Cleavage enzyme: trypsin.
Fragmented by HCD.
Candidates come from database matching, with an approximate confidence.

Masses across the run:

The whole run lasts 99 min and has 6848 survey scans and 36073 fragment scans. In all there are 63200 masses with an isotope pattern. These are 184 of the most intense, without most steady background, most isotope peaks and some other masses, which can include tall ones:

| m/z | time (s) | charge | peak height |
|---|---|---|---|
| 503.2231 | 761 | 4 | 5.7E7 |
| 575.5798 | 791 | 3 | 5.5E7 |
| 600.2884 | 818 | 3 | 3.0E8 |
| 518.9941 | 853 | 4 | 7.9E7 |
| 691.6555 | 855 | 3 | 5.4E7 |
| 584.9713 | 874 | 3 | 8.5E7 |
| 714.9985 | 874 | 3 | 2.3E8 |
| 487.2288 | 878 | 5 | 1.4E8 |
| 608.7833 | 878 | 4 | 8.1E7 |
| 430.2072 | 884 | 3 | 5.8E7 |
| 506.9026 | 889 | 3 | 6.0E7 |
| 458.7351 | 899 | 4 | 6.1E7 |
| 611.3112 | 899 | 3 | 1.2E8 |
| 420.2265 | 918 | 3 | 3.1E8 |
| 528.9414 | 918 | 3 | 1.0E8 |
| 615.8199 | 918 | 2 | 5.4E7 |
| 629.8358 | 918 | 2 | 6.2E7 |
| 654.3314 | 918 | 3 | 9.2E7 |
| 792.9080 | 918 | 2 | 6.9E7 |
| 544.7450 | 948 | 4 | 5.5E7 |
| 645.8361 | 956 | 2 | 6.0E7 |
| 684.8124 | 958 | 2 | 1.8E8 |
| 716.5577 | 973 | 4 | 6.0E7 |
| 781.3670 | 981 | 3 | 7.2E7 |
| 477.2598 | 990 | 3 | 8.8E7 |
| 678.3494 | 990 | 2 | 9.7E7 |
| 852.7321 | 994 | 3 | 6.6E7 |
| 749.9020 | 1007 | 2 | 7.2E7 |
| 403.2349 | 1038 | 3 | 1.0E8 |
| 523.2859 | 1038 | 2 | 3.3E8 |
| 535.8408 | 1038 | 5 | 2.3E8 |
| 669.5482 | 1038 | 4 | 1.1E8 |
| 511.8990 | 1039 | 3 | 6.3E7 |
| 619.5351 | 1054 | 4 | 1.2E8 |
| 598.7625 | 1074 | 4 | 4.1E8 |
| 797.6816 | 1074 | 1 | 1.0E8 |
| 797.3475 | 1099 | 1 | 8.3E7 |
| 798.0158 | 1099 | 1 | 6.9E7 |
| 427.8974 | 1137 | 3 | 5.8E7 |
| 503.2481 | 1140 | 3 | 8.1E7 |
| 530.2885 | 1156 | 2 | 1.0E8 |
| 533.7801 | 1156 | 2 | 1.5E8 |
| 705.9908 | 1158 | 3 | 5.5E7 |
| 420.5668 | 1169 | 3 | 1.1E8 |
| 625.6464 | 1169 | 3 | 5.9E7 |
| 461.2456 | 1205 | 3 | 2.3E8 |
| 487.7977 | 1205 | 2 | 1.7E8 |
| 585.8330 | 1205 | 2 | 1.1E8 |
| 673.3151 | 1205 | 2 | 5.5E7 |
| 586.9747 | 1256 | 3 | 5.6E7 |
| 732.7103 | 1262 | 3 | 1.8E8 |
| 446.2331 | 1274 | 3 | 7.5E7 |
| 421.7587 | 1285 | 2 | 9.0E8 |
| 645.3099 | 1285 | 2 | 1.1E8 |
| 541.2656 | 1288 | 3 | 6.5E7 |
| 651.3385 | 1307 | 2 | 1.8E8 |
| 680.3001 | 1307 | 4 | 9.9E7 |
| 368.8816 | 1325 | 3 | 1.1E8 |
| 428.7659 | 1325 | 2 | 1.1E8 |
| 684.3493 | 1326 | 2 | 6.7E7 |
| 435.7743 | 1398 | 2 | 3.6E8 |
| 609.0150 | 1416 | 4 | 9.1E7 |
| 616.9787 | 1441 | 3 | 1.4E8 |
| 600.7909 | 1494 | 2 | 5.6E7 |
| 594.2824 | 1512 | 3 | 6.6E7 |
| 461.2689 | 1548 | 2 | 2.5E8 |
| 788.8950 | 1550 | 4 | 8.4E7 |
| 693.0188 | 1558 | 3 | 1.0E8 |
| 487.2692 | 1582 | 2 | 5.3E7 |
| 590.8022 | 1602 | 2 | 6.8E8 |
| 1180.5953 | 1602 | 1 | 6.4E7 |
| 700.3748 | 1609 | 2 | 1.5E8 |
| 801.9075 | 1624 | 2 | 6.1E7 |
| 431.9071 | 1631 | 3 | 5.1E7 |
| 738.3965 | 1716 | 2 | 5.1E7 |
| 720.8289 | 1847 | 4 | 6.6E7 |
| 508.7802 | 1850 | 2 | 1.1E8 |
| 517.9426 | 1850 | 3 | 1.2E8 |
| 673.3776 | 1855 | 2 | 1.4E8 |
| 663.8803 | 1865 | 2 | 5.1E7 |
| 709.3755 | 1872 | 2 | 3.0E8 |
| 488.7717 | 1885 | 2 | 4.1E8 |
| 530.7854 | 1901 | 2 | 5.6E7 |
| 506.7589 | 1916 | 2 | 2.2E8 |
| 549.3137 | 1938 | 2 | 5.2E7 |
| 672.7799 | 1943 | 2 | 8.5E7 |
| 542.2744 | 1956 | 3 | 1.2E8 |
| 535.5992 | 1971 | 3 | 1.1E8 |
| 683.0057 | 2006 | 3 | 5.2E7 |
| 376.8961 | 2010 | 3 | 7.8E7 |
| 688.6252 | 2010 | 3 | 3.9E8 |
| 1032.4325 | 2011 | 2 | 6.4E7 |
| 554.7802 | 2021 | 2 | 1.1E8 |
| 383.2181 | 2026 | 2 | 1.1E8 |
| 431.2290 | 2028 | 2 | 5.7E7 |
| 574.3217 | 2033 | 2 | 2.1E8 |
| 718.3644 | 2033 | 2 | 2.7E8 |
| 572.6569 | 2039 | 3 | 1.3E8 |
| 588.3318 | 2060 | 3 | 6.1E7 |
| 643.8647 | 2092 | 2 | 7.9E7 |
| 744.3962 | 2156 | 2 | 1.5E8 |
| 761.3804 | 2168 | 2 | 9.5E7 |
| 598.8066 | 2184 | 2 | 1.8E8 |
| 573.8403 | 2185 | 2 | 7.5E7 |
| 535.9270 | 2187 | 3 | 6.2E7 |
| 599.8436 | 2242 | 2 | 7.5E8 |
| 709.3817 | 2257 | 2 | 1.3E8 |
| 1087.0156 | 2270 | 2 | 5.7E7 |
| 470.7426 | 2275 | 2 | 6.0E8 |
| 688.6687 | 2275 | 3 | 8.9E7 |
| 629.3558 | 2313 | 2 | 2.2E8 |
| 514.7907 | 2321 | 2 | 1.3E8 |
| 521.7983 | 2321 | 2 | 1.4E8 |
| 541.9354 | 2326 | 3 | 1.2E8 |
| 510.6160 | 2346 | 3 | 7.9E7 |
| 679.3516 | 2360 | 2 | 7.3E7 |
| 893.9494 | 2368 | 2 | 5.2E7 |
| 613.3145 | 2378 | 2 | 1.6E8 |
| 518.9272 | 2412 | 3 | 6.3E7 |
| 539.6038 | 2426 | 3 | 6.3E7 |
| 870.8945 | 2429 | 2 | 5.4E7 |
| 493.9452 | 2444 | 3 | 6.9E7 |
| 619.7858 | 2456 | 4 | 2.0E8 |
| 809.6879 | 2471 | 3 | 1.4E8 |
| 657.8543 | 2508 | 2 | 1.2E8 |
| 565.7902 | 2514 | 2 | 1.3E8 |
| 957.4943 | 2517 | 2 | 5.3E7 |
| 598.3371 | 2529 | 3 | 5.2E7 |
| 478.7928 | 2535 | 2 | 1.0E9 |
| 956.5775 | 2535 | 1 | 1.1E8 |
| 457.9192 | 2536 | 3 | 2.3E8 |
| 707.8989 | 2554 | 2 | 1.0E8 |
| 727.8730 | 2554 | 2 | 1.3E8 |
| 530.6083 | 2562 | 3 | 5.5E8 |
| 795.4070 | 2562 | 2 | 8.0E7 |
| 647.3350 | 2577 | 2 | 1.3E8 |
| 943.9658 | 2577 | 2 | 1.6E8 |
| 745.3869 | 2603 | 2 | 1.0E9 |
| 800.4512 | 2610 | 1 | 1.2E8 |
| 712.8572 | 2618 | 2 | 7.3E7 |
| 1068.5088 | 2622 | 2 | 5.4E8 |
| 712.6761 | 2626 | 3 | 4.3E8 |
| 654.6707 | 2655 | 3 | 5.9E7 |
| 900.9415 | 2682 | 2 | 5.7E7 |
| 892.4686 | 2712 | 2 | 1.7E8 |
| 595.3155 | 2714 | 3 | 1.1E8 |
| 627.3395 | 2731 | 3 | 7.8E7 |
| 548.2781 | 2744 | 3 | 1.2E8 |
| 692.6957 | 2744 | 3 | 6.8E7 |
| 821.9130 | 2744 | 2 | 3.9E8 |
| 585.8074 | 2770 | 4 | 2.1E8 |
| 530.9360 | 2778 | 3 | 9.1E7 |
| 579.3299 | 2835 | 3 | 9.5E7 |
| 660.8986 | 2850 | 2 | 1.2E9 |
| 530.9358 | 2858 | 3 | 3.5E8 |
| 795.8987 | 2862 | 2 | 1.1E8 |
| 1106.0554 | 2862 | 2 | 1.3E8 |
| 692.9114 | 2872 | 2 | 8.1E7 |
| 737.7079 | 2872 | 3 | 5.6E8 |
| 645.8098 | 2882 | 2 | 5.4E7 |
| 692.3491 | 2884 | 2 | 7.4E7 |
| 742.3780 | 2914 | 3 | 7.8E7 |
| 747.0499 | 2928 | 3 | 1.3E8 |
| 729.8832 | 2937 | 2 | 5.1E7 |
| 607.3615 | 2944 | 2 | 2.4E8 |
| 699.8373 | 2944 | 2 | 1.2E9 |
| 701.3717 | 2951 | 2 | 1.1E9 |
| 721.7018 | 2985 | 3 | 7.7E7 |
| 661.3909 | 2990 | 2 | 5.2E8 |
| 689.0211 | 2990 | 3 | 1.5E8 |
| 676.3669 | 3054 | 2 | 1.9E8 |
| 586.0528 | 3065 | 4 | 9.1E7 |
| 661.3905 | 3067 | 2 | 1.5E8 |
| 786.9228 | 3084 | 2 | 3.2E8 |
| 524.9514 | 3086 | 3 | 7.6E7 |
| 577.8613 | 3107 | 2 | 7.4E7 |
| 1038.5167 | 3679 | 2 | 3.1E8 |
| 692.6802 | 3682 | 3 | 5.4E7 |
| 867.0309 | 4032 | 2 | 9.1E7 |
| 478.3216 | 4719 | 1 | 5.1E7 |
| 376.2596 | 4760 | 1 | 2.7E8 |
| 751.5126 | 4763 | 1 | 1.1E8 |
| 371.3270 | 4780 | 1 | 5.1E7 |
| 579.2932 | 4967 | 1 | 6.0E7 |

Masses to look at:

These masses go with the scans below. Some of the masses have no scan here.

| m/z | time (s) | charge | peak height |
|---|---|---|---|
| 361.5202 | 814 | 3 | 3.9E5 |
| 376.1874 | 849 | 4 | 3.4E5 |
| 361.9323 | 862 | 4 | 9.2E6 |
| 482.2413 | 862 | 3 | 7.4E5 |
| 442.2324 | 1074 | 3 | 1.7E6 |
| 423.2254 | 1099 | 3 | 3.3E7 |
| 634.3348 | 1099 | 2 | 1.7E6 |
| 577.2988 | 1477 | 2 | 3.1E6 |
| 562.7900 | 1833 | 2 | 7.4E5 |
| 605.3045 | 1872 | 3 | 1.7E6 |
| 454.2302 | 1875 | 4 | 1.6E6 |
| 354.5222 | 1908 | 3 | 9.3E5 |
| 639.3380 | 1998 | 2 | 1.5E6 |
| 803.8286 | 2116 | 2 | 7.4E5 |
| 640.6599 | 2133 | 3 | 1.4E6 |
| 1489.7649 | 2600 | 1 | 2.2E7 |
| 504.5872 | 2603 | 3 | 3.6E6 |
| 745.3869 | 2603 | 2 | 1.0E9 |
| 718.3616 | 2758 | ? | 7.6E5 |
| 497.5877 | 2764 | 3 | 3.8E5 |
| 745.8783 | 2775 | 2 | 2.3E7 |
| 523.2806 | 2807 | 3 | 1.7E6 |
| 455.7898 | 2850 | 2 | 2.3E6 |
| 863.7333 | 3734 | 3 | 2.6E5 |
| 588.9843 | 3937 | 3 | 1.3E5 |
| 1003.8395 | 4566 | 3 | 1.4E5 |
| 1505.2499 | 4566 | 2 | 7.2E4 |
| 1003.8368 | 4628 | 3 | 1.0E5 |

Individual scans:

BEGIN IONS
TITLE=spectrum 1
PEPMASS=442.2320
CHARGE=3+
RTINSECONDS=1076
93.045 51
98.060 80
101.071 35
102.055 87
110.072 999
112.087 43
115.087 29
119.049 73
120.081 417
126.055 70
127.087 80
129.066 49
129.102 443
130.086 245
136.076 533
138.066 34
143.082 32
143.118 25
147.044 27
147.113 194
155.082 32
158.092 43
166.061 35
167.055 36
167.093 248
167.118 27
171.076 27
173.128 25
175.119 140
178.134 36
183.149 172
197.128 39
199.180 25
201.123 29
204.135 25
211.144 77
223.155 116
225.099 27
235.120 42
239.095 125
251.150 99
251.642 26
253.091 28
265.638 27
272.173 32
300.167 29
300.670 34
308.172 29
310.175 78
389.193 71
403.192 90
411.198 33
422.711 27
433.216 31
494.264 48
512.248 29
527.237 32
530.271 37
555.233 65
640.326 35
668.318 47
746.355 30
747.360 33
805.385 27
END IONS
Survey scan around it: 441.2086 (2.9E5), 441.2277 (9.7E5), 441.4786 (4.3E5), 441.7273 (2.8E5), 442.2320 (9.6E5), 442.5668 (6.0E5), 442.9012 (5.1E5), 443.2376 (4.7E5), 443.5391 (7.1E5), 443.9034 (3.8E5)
Labelled peaks:
- immonium H, 110.072
- immonium Y, 136.076
- y1-H2O, 129.102
- a1, 167.093
- y1-NH3, 130.086
- y1, 147.113
- int(PI-CO), 183.149
- int(LH-CO), 223.155
- int(LH), 251.150
- b6++, 403.192
- y2, 310.175
- int(PI), 211.144
- b4, 555.233
- b5, 668.318
- int(HP), 235.120
- a5, 640.326
- a4, 527.237
- int(LS), 201.123
- b2, 308.172
- int(LS-CO), 173.128
Plausible peptides:
- (cam)-HLSC(cam)LHPIYK | 20%
- H(cam)LSC(cam)LHPIYK | 10%
Positional isomers that this scan does not fully resolve.

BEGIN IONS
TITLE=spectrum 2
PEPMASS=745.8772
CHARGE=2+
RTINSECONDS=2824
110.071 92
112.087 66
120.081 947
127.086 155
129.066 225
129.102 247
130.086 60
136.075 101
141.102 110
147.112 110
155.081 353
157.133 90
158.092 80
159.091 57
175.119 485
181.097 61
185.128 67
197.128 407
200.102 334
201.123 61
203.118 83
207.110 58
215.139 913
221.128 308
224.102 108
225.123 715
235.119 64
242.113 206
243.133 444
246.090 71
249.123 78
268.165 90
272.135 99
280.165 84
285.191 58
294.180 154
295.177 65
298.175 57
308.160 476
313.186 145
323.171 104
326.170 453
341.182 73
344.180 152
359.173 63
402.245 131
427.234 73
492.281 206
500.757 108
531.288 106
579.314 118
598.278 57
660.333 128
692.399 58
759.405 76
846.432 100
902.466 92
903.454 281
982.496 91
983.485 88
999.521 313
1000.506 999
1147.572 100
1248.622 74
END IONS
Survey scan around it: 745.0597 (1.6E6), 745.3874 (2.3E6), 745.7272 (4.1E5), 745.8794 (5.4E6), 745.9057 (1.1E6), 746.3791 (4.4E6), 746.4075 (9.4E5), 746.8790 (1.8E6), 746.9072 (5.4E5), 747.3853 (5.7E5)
Labelled peaks:
- y9, 1000.506
- immonium F, 120.081
- a2, 215.139
- b2-H2O, 225.123
- y1, 175.119
- b3-H2O, 326.170
- b2, 243.133
- int(PG), 155.081
- int(TF-CO), 221.128
- y8, 903.454
- int(PGS), 242.113
- int(PG-CO), 127.086
- b3, 344.180
- y3, 402.245
- y5, 660.333
- y9++, 500.757
- int(PGS-H2O), 224.102
- y4, 531.288
- y7, 846.432
- y10, 1147.572
- y2-NH3, 272.135
- y9-H2O, 982.496
- y9-NH3, 983.485
- y1-NH3, 158.092
- int(TF), 249.123
- y6, 759.405
- y11, 1248.622
- int(PGSV), 341.182
- immonium R-NH3, 112.087
Plausible peptides:
- ELTFPGSVQ(deam)EINR | 99%

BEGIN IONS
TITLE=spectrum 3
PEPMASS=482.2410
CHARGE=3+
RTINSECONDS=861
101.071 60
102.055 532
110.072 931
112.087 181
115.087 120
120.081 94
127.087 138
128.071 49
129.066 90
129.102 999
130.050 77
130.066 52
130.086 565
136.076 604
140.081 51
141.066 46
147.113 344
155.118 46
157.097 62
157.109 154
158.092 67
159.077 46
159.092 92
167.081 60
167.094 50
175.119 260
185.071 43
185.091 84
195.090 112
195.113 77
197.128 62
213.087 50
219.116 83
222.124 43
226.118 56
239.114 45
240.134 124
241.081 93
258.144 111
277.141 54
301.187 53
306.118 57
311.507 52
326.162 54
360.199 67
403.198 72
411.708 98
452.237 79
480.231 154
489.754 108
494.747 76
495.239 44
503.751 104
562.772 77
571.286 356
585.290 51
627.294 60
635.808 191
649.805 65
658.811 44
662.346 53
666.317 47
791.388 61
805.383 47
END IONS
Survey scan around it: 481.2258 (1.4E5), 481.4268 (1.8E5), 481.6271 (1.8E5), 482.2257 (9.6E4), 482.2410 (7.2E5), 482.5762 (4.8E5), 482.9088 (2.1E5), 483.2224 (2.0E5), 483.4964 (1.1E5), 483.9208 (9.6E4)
Labelled peaks:
- y1-H2O, 129.102
- immonium H, 110.072
- immonium Y, 136.076
- y1-NH3, 130.086
- immonium E, 102.055
- y1, 147.113
- y10-H2O++, 635.808
- immonium R-NH3, 112.087
- b4, 480.231
- y2-H2O, 258.144
- b8++, 503.751
- b6++, 411.708
- immonium W, 159.092
- int(PS), 185.091
- a4, 452.237
- b8-H2O++, 494.747
- b6-NH3++, 403.198
- b10++, 649.805
- int(PS-CO), 157.097
- int(PS-H2O), 167.081
- b2-NH3, 277.141
- y2-NH3++, 130.066
- b9++, 585.290
- b3-H2O++, 167.094
- b5, 666.317
- b6-NH3, 805.383
- b8-NH3++, 495.239
Plausible peptides:
- RHGEWRPSYEK | 99%

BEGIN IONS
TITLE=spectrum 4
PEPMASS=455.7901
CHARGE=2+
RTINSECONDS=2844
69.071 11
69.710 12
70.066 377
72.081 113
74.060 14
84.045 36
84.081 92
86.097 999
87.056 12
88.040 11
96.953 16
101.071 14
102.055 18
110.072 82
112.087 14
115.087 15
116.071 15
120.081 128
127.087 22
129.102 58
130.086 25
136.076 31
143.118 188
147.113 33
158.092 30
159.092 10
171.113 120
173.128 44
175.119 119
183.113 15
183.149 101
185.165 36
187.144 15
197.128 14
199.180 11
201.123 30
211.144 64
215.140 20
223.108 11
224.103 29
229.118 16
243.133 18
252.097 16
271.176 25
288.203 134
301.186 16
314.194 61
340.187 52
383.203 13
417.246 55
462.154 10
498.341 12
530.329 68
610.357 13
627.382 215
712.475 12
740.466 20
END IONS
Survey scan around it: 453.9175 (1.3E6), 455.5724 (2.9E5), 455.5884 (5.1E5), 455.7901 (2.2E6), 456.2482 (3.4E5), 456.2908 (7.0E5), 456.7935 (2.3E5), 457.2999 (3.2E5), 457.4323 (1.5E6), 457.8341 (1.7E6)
Labelled peaks:
- immonium L/I, 86.097
- immonium P, 70.066
- y5, 627.382
- a2, 143.118
- y2, 288.203
- b2, 171.113
- y1, 175.119
- int(LP-CO), 183.149
- y4, 530.329
- int(LP), 211.144
- y5++, 314.194
- y3, 417.246
- int(PLE), 340.187
- immonium E-H2O, 84.045
- y1-NH3, 158.092
- y2-NH3, 271.176
- y6, 740.466
- int(LE-CO), 215.140
- int(LE), 243.133
- immonium E, 102.055
- immonium R-NH3, 112.087
- y5-NH3, 610.357
Plausible peptides:
- GLLPLEIR | 90%

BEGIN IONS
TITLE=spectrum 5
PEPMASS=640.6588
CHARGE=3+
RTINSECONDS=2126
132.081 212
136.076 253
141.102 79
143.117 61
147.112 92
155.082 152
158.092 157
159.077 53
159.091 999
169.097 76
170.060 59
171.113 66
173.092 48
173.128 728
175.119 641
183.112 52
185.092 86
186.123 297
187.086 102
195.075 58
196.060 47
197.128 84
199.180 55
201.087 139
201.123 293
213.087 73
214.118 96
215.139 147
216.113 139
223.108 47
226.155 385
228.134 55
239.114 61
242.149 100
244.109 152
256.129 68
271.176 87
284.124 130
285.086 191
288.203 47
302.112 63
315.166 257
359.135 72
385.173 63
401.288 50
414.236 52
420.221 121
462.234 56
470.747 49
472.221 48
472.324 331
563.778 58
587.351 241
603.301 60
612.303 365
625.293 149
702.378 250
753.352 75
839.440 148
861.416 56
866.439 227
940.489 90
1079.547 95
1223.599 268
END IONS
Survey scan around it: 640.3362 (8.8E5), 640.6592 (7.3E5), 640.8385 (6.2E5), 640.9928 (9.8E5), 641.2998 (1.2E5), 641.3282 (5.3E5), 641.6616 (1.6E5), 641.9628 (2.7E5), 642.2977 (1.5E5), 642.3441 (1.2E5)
Labelled peaks:
- immonium W, 159.091
- y1, 175.119
- int(PK), 226.155
- y11++, 612.303
- y4, 472.324
- y11, 1223.599
- y6, 702.378
- y5, 587.351
- y1-NH3, 158.092
- int(GW), 244.109
- int(PG), 155.082
- y7, 839.440
- int(GW-CO), 216.113
- int(PGE), 284.124
- y7++, 420.221
- y8, 940.489
- y2-NH3, 271.176
- int(DP-CO), 185.092
- int(DP), 213.087
- int(GWD), 359.135
- b2, 171.113
- int(PGET), 385.173
- int(WD), 302.112
- int(TH), 239.114
- a2, 143.117
- y11-H2O++, 603.301
- y10++, 563.778
- y8-NH3++, 462.234
- y3, 401.288
- y8++, 470.747
- b4, 472.221
- y2, 288.203
Plausible peptides:
- LGWDPKPGETHDDALLR | 50%
- IGWDPKPGETHDDALLR | 50%
These differ only by I and L, which have the same mass.

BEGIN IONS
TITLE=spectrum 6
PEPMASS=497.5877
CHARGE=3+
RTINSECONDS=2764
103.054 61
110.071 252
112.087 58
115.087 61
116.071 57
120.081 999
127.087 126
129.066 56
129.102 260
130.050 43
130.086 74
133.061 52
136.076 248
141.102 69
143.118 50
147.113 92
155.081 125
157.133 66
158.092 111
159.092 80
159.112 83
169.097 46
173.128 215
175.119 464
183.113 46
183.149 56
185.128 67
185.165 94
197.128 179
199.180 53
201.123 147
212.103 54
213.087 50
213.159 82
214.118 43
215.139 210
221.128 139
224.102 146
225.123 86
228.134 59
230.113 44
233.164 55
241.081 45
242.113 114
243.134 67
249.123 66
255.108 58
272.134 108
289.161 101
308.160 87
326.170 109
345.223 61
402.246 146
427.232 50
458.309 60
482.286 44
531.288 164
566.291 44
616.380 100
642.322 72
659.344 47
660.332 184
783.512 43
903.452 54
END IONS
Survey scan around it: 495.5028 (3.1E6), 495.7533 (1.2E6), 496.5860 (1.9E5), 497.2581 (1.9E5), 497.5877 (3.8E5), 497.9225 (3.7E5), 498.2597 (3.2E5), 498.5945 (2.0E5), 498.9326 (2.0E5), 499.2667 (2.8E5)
Same neutral mass as scan 2, in a different charge state. The peaks in common include scan 2's b2, y1, y3, y4, y5 and y8.
Labelled peaks:
- immonium F, 120.081
- y1, 175.119
- a2, 215.139
- y5, 660.332
- y4, 531.288
- y3, 402.246
- int(PGS-H2O), 224.102
- int(TF-CO), 221.128
- int(PG-CO), 127.087
- int(PG), 155.081
- int(PGS), 242.113
- y1-NH3, 158.092
- b3-H2O, 326.170
- y2-NH3, 272.134
- y2, 289.161
- b2-H2O, 225.123
- y5-H2O, 642.322
- b2, 243.134
- int(TF), 249.123
- int(IN), 228.134
- immonium R-NH3, 112.087
- y8, 903.452
Plausible peptides:
- ELTFPGSVQ(deam)EINR | 98%

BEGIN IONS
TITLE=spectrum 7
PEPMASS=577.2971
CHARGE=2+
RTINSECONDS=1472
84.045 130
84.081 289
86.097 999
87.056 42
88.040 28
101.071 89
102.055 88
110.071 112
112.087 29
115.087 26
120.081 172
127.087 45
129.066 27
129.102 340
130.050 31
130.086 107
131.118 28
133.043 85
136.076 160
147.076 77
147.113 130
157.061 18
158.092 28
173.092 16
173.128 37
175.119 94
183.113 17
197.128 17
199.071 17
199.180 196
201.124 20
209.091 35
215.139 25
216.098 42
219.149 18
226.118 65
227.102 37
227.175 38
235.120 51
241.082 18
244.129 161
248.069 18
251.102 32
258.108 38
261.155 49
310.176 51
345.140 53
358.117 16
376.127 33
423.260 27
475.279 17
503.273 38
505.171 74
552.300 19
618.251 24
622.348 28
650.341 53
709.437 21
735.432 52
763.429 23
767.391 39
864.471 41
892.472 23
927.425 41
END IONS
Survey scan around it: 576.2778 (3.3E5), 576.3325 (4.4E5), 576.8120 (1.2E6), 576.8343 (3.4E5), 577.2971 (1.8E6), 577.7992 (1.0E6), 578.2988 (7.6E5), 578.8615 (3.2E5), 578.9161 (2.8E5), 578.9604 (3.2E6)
Labelled peaks:
- immonium L/I, 86.097
- y1-H2O, 129.102
- immonium K-NH3, 84.081
- a2, 199.180
- immonium Y, 136.076
- immonium E-H2O, 84.045
- y1, 147.113
- y1-NH3, 130.086
- immonium Q, 101.071
- immonium E, 102.055
- immonium C(cam), 133.043
- int(C(cam)SQE), 505.171
- int(SQE), 345.140
- y2, 310.176
- y7, 927.425
- y6, 767.391
- b2, 227.175
- int(C(cam)SQ), 376.127
- y3, 423.260
- y4, 552.300
- int(C(cam)SQ-H2O), 358.117
Plausible peptides:
- ILC(cam)SQEIYK | 99%
Probably co-isolated: RFQAFLENK/2 at m/z 576.81, with y2 261.155, b4 503.273, b5 650.341, b6 763.429, b7 892.472

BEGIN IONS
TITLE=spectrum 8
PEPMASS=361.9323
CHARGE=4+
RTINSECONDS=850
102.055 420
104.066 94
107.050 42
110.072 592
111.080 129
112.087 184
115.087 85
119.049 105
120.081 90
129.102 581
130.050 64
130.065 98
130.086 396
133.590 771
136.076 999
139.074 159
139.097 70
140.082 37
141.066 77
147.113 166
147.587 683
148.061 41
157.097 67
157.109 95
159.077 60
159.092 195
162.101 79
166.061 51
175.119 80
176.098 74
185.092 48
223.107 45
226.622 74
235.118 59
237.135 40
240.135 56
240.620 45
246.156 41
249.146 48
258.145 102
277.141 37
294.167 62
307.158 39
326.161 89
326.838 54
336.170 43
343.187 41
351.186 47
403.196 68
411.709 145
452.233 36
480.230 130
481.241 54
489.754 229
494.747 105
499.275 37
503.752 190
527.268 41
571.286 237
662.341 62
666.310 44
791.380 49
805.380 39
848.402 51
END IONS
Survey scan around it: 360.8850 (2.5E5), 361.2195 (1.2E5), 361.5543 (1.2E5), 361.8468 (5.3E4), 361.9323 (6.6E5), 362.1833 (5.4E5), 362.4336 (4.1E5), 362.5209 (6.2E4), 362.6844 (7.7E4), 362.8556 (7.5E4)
Same neutral mass as scan 3, in a different charge state and at about the same time. Recurring here: scan 3's b4, b5, b6++, b8++ and y1.
Labelled peaks:
- immonium Y, 136.076
- b2++, 147.587
- immonium H, 110.072
- y1-H2O, 129.102
- immonium E, 102.055
- y1-NH3, 130.086
- immonium W, 159.092
- b8++, 503.752
- immonium R-NH3, 112.087
- y1, 147.113
- b2-NH3++, 139.074
- b6++, 411.709
- b4, 480.230
- b8-H2O++, 494.747
- y2-H2O, 258.145
- b3++, 176.098
- b6-NH3++, 403.196
- int(PS-CO), 157.097
- b2, 294.167
- int(PS), 185.092
- b3, 351.186
- b4++, 240.620
- b5, 666.310
- b8+++, 336.170
- int(WRPS), 527.268
- int(WR), 343.187
- b7+++, 307.158
- b6-NH3, 805.380
- b2-NH3, 277.141
- a4, 452.233
Plausible peptides:
- RHGEWRPSYEK | 99%

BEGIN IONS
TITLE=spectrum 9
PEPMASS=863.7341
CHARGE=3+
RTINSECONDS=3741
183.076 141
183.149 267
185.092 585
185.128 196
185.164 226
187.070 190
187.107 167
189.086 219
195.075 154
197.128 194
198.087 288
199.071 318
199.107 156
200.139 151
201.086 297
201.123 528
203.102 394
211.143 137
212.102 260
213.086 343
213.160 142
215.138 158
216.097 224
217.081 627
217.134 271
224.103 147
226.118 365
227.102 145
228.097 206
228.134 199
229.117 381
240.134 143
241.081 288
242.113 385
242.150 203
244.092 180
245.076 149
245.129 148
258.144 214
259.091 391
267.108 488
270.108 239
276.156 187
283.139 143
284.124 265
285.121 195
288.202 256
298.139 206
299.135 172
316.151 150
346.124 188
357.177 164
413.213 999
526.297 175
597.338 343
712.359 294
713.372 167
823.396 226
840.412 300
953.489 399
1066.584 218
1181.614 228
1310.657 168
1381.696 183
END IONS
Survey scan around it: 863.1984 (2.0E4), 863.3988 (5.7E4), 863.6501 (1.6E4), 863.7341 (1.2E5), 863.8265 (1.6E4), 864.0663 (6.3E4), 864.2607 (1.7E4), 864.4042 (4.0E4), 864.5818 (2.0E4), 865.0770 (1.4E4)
Labelled peaks:
- y3, 413.213
- b2-H2O, 185.092
- y8, 953.489
- b2, 203.102
- b3-H2O, 242.113
- y5, 597.338
- y7, 840.412
- y6, 712.359
- int(GSA-H2O), 198.087
- y10, 1181.614
- y7-NH3, 823.396
- int(GSA), 216.097
- y9, 1066.584
- y2-H2O, 258.144
- int(SEV-H2O), 298.139
- int(SEE), 346.124
- y2, 276.156
- y12, 1381.696
- y4, 526.297
- y11, 1310.657
- int(LQD), 357.177
- int(SEV), 316.151
Plausible peptides:
- TTGSASEVSEEEAEDLLQDAIHEK isolated at M+1 | 99%

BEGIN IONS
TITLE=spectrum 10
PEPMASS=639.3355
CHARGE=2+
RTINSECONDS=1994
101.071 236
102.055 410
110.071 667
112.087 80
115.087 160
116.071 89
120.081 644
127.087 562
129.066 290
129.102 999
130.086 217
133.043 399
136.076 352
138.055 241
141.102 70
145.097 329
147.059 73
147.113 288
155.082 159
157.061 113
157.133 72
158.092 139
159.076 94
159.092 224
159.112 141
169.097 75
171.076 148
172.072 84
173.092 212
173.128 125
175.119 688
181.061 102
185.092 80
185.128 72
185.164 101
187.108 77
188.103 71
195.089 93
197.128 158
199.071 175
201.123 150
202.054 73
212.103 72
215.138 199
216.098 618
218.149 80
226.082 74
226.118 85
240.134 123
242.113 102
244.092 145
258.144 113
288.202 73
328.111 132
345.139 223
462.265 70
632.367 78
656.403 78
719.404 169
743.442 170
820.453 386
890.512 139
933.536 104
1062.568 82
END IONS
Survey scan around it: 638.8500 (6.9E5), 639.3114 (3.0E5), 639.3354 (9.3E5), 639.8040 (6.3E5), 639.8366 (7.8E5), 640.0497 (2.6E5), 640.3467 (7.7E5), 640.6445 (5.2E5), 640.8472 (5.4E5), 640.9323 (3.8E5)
Labelled peaks:
- y1, 175.119
- b2, 216.098
- immonium E, 102.055
- y8, 820.453
- b3, 345.139
- b2-NH3, 199.071
- y7, 719.404
- y1-NH3, 158.092
- b3-NH3, 328.111
- int(SAV-H2O), 240.134
- int(SAV), 258.144
- y9, 933.536
- y10, 1062.568
- immonium R-NH3, 112.087
- y6, 632.367
- y2, 288.202
- a2, 188.103
- y4, 462.265
Plausible peptides:
- TNEITSAVSSIR | 99%

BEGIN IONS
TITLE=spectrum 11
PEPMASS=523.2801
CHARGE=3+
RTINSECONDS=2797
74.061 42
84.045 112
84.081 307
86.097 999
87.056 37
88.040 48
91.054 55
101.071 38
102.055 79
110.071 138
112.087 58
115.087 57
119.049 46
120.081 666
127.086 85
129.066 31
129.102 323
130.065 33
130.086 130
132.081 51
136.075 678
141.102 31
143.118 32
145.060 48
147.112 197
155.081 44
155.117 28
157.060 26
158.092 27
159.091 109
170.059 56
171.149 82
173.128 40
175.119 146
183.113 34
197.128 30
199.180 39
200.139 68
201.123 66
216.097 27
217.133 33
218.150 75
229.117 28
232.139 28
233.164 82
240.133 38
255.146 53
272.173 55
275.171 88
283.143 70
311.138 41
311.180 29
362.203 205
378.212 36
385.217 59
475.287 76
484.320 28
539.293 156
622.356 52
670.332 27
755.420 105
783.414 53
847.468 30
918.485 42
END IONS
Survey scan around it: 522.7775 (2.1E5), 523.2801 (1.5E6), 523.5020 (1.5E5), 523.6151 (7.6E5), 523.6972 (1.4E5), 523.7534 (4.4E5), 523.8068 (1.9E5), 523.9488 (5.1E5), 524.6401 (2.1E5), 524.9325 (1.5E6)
Labelled peaks:
- immonium L/I, 86.097
- immonium Y, 136.075
- immonium F, 120.081
- y1-H2O, 129.102
- immonium K-NH3, 84.081
- y4, 362.203
- y1, 147.112
- b5, 539.293
- y1-NH3, 130.086
- a7, 755.420
- y3, 275.171
- int(PG-CO), 127.086
- y5, 475.287
- y2, 218.150
- int(FY-CO), 283.143
- y2-H2O, 200.139
- a2, 201.123
- b3, 385.217
- immonium R-NH3, 112.087
- b7, 783.414
- y6, 622.356
- immonium D, 88.040
- int(SG), 145.060
- int(PG), 155.081
- y1++, 74.061
- int(FY), 311.138
- int(GA-CO), 101.071
- int(GA), 129.066
- int(RPG), 311.180
- b2, 229.117
- int(SGA), 216.097
Plausible peptides:
- LDRPGPFYFISGAK | 99%

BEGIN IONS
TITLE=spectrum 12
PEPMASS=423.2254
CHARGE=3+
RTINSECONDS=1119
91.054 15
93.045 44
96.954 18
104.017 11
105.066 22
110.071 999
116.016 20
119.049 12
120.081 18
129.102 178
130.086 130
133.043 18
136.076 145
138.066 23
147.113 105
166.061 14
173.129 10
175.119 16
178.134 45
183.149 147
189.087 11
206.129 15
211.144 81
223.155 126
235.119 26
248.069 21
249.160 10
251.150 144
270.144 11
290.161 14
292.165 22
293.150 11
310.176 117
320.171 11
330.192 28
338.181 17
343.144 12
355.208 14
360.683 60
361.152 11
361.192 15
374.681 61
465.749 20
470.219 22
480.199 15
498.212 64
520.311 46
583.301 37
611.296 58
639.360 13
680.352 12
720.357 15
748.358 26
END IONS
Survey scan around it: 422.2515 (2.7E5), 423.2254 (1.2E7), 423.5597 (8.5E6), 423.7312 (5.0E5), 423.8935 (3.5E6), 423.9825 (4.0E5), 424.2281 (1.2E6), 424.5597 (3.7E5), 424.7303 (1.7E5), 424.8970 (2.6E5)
Labelled peaks:
- immonium H, 110.071
- y1-H2O, 129.102
- int(PI-CO), 183.149
- immonium Y, 136.076
- b2, 251.150
- y1-NH3, 130.086
- a2, 223.155
- y2, 310.176
- y1, 147.113
- int(PI), 211.144
- b4, 498.212
- b6++, 374.681
- b5, 611.296
- y4, 520.311
- a5, 583.301
- int(HP), 235.119
- b6, 748.358
- a4, 470.219
- y2-H2O, 292.165
- int(SC(cam)), 248.069
- y7++, 465.749
- immonium C(cam), 133.043
- b3, 338.181
- b4-H2O, 480.199
- a6, 720.357
- int(LSC(cam)-H2O), 343.144
- b3-H2O, 320.171
- int(LSC(cam)), 361.152
- y2-NH3, 293.150
Plausible peptides:
- HLSC(cam)LHPIYK | 99%

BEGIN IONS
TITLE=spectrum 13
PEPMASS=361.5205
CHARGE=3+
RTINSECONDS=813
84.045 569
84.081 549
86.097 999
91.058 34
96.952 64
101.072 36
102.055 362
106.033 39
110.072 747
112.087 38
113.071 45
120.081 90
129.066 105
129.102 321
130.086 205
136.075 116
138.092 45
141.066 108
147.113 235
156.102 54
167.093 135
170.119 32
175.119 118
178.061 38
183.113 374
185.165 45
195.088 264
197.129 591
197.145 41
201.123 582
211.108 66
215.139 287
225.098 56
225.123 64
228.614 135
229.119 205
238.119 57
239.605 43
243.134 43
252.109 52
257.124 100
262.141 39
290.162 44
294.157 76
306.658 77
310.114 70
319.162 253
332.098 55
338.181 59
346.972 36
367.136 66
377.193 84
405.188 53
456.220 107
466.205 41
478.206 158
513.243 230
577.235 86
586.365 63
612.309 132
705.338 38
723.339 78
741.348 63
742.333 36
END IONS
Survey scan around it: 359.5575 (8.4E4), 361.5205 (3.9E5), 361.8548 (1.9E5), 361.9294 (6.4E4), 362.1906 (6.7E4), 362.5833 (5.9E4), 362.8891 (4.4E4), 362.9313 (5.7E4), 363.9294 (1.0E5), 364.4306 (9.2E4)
Labelled peaks:
- immonium L/I, 86.097
- immonium H, 110.072
- int(VE-CO), 201.123
- immonium E-H2O, 84.045
- immonium K-NH3, 84.081
- a1, 102.055
- y1-H2O, 129.102
- a2, 215.139
- int(GH), 195.088
- y3, 319.162
- y1, 147.113
- y5, 513.243
- int(VE), 229.119
- y1-NH3, 130.086
- y4++, 228.614
- int(GH-CO), 167.093
- y6, 612.309
- y4, 456.220
- y5++, 257.124
- y7-H2O, 723.339
- y6++, 306.658
- int(VGH), 294.157
- int(HGD), 310.114
- int(VE-H2O), 211.108
- int(GHGD), 367.136
- b2-H2O, 225.123
- y7, 741.348
- int(GHG), 252.109
- b2, 243.134
- y2, 262.141
Plausible peptides:
- ELVEVGHGDK | 99%

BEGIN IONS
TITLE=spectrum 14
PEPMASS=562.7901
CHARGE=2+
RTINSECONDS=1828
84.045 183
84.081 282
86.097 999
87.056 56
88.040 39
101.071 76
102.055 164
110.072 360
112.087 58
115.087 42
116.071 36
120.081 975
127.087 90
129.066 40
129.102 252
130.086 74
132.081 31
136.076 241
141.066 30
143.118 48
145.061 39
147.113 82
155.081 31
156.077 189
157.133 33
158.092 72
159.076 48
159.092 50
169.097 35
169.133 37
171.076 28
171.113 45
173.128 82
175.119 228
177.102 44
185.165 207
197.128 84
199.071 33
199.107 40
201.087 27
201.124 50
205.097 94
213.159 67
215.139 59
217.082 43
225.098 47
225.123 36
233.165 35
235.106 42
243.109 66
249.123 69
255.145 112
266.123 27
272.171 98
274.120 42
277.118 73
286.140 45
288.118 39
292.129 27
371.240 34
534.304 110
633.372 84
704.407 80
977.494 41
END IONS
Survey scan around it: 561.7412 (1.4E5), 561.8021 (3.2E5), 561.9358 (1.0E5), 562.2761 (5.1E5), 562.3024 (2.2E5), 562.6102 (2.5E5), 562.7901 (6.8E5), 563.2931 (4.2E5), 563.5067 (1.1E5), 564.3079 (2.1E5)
Labelled peaks:
- immonium F, 120.081
- immonium Y, 136.076
- y1, 175.119
- immonium E-H2O, 84.045
- immonium E, 102.055
- y2-NH3, 255.145
- y4, 534.304
- y2, 272.171
- b2, 205.097
- y5, 633.372
- y6, 704.407
- y1-NH3, 158.092
- immonium R-NH3, 112.087
- a2, 177.102
- b3-H2O, 274.120
- int(SEA), 288.118
- y3, 371.240
- b3, 292.129
Plausible peptides:
- FGSEAVYVPR | 99%

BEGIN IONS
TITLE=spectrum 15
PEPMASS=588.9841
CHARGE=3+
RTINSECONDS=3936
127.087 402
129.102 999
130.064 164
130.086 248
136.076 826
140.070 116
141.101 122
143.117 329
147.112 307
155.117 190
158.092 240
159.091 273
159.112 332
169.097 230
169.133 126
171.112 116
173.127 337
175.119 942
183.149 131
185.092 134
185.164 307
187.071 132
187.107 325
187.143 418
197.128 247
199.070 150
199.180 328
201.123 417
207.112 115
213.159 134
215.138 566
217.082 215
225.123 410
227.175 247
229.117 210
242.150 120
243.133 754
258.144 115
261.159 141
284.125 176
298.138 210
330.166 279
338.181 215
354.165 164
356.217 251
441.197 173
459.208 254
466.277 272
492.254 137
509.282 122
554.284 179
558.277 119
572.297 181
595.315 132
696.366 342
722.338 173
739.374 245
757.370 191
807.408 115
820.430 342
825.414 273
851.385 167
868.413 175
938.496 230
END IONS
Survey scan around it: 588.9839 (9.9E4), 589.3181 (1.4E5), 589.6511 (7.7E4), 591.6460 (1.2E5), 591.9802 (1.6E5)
Labelled peaks: -
Plausible peptides: not identified

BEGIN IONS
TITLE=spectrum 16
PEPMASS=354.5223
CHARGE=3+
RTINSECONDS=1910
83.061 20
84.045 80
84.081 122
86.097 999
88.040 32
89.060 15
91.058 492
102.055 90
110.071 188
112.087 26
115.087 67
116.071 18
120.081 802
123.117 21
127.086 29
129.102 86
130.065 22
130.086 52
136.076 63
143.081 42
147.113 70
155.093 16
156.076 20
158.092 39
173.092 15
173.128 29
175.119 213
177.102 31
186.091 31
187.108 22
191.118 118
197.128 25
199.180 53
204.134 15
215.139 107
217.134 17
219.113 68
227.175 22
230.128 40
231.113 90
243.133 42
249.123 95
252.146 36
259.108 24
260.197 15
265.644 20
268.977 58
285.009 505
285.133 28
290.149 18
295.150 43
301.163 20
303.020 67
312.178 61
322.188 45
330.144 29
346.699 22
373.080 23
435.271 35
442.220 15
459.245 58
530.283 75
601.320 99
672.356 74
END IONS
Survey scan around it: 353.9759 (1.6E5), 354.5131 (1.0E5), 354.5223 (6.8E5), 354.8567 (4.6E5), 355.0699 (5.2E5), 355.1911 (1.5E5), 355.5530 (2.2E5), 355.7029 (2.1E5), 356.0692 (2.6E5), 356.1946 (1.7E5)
Labelled peaks:
- immonium L/I, 86.097
- immonium F, 120.081
- y1, 175.119
- immonium H, 110.071
- int(FA-CO), 191.118
- a2, 215.139
- y5, 601.320
- immonium E, 102.055
- immonium E-H2O, 84.045
- y4, 530.283
- y6, 672.356
- int(FA), 219.113
- int(AA-CO), 115.087
- y2, 312.178
- y3, 459.245
- y2-NH3, 295.150
- int(AA), 143.081
- b2, 243.133
- y3++, 230.128
- y1-NH3, 158.092
- int(FH), 285.133
- immonium R-NH3, 112.087
- y5++, 301.163
- y4++, 265.644
- int(FAA), 290.149
- y3-NH3, 442.220
Plausible peptides:
- LEFAAAFHR | 99%

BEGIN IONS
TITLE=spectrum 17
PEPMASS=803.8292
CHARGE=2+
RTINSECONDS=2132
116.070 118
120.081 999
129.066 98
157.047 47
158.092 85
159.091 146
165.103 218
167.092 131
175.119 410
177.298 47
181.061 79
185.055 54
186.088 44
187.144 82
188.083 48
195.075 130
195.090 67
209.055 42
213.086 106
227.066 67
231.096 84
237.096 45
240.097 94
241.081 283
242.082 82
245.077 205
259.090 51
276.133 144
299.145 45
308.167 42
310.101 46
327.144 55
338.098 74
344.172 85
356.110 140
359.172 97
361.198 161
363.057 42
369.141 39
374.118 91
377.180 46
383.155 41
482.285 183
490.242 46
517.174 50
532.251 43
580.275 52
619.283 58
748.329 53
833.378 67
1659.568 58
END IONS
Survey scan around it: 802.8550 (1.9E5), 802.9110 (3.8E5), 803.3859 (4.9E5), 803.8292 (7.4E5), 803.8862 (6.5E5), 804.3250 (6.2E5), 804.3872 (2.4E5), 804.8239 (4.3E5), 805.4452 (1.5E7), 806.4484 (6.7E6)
Labelled peaks:
- y1, 175.119
- b2-H2O, 241.081
- y2, 361.198
- immonium W, 159.091
- b3-H2O, 356.110
- b3, 374.118
- y2-NH3, 344.172
- y1-NH3, 158.092
- a2, 231.096
- y4, 619.283
- y5, 748.329
- b2, 259.090
- y3, 490.242
Plausible peptides:
- EEDEEQVEEEWR | 99%

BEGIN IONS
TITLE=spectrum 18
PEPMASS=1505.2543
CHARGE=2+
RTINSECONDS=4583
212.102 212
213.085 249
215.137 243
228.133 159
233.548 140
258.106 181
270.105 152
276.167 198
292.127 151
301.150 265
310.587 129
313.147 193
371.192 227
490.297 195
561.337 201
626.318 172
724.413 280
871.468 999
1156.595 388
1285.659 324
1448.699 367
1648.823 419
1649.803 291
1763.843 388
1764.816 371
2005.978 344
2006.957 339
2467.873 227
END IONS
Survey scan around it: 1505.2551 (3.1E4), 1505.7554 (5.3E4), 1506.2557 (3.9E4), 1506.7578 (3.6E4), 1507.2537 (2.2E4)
Labelled peaks:
- y7, 871.468
- y14, 1648.823
- y10, 1156.595
- y15, 1763.843
- b14, 1448.699
- y17, 2005.978
- b19-NH3, 2006.957
- y11, 1285.659
- y6, 724.413
- int(TAQ), 301.150
- b2, 215.137
- b4-H2O, 371.192
- y5, 561.337
- y2, 276.167
- y4, 490.297
Plausible peptides:
- TLSSTAQTTIEIDSLYEGIDFYATITR | 90%

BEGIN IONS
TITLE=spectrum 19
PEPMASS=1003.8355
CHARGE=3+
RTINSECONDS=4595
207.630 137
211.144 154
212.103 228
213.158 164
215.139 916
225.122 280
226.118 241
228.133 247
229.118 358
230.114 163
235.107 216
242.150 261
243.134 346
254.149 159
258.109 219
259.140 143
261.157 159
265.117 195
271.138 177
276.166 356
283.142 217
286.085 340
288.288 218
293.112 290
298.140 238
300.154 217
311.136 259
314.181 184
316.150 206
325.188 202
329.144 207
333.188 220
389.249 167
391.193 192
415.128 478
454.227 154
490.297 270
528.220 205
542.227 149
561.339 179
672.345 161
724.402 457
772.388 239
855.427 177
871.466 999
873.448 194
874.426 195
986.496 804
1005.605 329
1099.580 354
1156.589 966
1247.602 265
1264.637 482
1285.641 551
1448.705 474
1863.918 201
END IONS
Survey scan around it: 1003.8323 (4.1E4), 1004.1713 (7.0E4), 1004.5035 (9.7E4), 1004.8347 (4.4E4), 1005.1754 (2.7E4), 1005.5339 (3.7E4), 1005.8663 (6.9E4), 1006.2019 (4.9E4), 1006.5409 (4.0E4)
Same neutral mass as scan 18, in a different charge state and at about the same time. Recurring here: that scan's b14, y2, y4, y5, y6, y7, y10 and y11.
Labelled peaks:
- y7, 871.466
- y10, 1156.589
- b2, 215.139
- y8, 986.496
- y11, 1285.641
- b14, 1448.705
- y6, 724.402
- int(ID), 229.118
- y2, 276.166
- y9, 1099.580
- int(IE), 243.134
- int(YE), 293.112
- int(IE-H2O), 225.122
- y4, 490.297
- int(FY), 311.136
- b8-H2O, 772.388
- int(IDS-H2O), 298.140
- int(QT-H2O), 212.103
- int(EGI), 300.154
- int(FY-CO), 283.142
- int(YA), 235.107
- int(IDS), 316.150
- int(YE-CO), 265.117
- b9-NH3, 874.426
- y5, 561.339
- y3, 389.249
- int(QT), 230.114
- y2-NH3, 259.140
Plausible peptides:
- TLSSTAQTTIEIDSLYEGIDFYATITR | 90%

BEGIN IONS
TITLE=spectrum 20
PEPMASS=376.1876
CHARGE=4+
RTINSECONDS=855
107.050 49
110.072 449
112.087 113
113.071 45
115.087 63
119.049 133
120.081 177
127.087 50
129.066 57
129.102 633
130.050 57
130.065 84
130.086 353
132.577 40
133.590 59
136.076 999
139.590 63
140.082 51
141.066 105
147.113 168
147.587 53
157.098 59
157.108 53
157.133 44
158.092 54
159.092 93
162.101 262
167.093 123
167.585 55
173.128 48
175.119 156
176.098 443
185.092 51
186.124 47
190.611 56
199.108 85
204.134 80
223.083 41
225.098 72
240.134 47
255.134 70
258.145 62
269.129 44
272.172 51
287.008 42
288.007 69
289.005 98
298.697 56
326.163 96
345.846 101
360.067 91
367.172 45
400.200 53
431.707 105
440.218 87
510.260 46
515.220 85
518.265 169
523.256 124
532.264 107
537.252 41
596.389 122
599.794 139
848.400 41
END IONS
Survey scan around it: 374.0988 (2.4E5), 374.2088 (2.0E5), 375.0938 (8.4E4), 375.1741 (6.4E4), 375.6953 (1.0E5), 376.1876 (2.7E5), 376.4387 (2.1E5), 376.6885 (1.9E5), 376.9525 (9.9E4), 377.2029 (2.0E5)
Labelled peaks:
- immonium Y, 136.076
- y1-H2O, 129.102
- immonium H, 110.072
- b3++, 176.098
- y1-NH3, 130.086
- y1, 147.113
- b8-H2O++, 523.256
- b3-H2O++, 167.093
- immonium R-NH3, 112.087
- b8++, 532.264
- b6-NH3++, 431.707
- b7+++, 326.163
- immonium W, 159.092
- b6++, 440.218
- y2-H2O, 258.145
- int(PS-CO), 157.098
- b3-NH3++, 167.585
- b2++, 147.587
- int(PS), 185.092
- b4++, 269.129
- b4, 537.252
Plausible peptides:
- RHGE(cam)WRPSYEK | 25%
- RH(cam)GEWRPSYEK | 25%
- (cam)-RHGEWRPSYEK | 20%
Positional isomers that this scan does not fully resolve.

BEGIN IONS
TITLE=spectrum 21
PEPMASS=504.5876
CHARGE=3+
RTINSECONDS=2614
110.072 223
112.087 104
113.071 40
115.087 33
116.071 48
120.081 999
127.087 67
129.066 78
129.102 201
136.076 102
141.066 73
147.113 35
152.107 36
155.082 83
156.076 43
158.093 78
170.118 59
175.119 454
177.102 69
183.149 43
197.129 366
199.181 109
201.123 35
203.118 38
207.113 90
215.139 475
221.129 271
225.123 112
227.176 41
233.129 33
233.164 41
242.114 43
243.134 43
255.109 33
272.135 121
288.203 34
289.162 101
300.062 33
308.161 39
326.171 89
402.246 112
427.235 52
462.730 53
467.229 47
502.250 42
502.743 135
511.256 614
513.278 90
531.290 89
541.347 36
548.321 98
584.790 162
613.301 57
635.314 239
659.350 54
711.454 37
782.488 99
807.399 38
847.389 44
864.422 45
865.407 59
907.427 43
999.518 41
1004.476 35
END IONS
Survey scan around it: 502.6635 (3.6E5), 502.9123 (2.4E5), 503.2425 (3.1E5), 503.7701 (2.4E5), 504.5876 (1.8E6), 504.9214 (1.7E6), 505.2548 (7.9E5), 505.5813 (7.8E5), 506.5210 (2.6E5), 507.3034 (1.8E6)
Labelled peaks: -
Plausible peptides: none found

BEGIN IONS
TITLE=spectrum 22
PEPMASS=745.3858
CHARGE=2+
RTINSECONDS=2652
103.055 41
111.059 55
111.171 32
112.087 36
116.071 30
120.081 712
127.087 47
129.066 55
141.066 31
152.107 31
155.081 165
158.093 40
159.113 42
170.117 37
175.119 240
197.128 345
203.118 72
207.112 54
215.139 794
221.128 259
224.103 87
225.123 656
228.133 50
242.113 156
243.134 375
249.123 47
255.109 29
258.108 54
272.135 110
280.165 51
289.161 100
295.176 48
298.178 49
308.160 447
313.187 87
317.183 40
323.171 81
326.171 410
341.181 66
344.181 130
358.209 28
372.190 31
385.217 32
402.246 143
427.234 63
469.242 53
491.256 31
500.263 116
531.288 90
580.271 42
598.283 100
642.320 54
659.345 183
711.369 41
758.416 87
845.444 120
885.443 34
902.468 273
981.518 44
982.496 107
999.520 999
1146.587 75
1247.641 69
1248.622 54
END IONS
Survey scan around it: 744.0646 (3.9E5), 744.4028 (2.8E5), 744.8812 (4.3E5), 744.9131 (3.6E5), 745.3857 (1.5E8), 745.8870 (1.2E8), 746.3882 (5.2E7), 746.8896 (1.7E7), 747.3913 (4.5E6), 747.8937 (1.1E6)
Against scan 2, the neutral mass is about 0.98 Da lighter. The peaks in common include that scan's b2, b3, y1, y3 and y4. Shifted by that mass: that scan's y5 to 659.345, y6 to 758.416, y7 to 845.444, y8 to 902.468, y9 to 999.520.
Labelled peaks:
- y9, 999.520
- a2, 215.139
- immonium F, 120.081
- b2-H2O, 225.123
- b3-H2O, 326.171
- b2, 243.134
- y8, 902.468
- int(TF-CO), 221.128
- y1, 175.119
- y5, 659.345
- int(PG), 155.081
- int(PGS), 242.113
- y3, 402.246
- b3, 344.181
- y7, 845.444
- y9++, 500.263
- y2-NH3, 272.135
- y9-NH3, 982.496
- int(PGSVQE), 598.283
- y2, 289.161
- y4, 531.288
- int(PGS-H2O), 224.103
- y6, 758.416
- y10, 1146.587
- y11, 1247.641
- int(PGSV), 341.181
- y5-NH3, 642.320
- int(QE), 258.108
- int(PGSVQ), 469.242
- int(VQ), 228.133
- int(PG-CO), 127.087
- int(TF), 249.123
- y9-H2O, 981.518
- y1-NH3, 158.093
- immonium R-NH3, 112.087
- y8-NH3, 885.443
- y3-NH3, 385.217
- int(GSVQ), 372.190
Plausible peptides:
- ELTFPGSVQEINR | 99%

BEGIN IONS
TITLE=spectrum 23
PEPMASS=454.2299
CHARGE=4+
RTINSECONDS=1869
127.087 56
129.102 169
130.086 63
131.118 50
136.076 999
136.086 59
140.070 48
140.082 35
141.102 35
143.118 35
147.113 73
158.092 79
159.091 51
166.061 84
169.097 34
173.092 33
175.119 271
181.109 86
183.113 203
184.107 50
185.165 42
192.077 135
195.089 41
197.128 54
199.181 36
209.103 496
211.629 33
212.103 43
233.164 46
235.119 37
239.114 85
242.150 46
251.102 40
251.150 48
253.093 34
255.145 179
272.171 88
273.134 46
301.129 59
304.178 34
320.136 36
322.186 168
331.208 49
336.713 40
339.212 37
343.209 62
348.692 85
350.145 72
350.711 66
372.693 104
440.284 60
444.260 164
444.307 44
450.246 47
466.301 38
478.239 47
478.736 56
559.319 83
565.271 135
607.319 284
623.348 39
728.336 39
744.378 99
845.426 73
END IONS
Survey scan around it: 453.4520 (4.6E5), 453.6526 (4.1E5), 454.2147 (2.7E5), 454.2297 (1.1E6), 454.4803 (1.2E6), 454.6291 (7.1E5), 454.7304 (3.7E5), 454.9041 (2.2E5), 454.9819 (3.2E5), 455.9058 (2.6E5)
Labelled peaks:
- immonium Y, 136.076
- b2, 209.103
- y5, 607.319
- y1, 175.119
- y2-NH3, 255.145
- b3, 322.186
- y4, 444.260
- b5, 565.271
- y6++, 372.693
- y6, 744.378
- y2, 272.171
- a2, 181.109
- int(TH), 239.114
- y1-NH3, 158.092
- y7, 845.426
- y3, 343.209
- int(HY), 301.129
- y8-NH3++, 478.736
- int(HL), 251.150
- y8-H2O++, 478.239
- b4, 450.246
- int(LQ), 242.150
- int(HY-CO), 273.134
- b6, 728.336
- int(AP-CO), 141.102
- int(AP), 169.097
- b3-H2O, 304.178
- int(TA), 173.092
Plausible peptides:
- AHLQDYIQTHYTAPR | 99%

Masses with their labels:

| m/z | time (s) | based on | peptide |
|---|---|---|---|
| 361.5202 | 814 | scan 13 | ELVEVGHGDK |
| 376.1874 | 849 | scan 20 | RHGE(cam)WRPSYEK (only a guess) |
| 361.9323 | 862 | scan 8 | RHGEWRPSYEK |
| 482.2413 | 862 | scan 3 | RHGEWRPSYEK |
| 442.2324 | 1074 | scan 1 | (cam)-HLSC(cam)LHPIYK (only a guess) |
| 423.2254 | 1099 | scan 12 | HLSC(cam)LHPIYK |
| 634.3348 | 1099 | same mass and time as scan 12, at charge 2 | HLSC(cam)LHPIYK |
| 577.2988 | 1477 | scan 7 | ILC(cam)SQEIYK |
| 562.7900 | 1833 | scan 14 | FGSEAVYVPR |
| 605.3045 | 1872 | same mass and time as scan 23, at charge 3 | AHLQDYIQTHYTAPR |
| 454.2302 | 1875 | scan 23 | AHLQDYIQTHYTAPR |
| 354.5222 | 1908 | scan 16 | LEFAAAFHR |
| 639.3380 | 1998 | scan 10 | TNEITSAVSSIR |
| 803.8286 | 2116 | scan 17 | EEDEEQVEEEWR |
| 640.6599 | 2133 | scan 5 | LGWDPKPGETHDDALLR (I or L uncertain) |
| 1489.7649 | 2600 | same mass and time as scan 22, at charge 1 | ELTFPGSVQEINR |
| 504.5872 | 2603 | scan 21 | unknown |
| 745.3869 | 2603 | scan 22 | ELTFPGSVQEINR |
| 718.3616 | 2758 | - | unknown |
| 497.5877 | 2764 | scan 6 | ELTFPGSVQ(deam)EINR |
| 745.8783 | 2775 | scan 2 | ELTFPGSVQ(deam)EINR |
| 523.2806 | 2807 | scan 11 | LDRPGPFYFISGAK |
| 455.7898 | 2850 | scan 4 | GLLPLEIR |
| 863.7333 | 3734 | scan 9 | TTGSASEVSEEEAEDLLQDAIHEK isolated at M+1 |
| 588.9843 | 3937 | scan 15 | unknown |
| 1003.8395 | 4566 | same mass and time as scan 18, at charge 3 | TLSSTAQTTIEIDSLYEGIDFYATITR |
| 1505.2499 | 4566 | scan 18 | TLSSTAQTTIEIDSLYEGIDFYATITR |
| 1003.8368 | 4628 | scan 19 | TLSSTAQTTIEIDSLYEGIDFYATITR |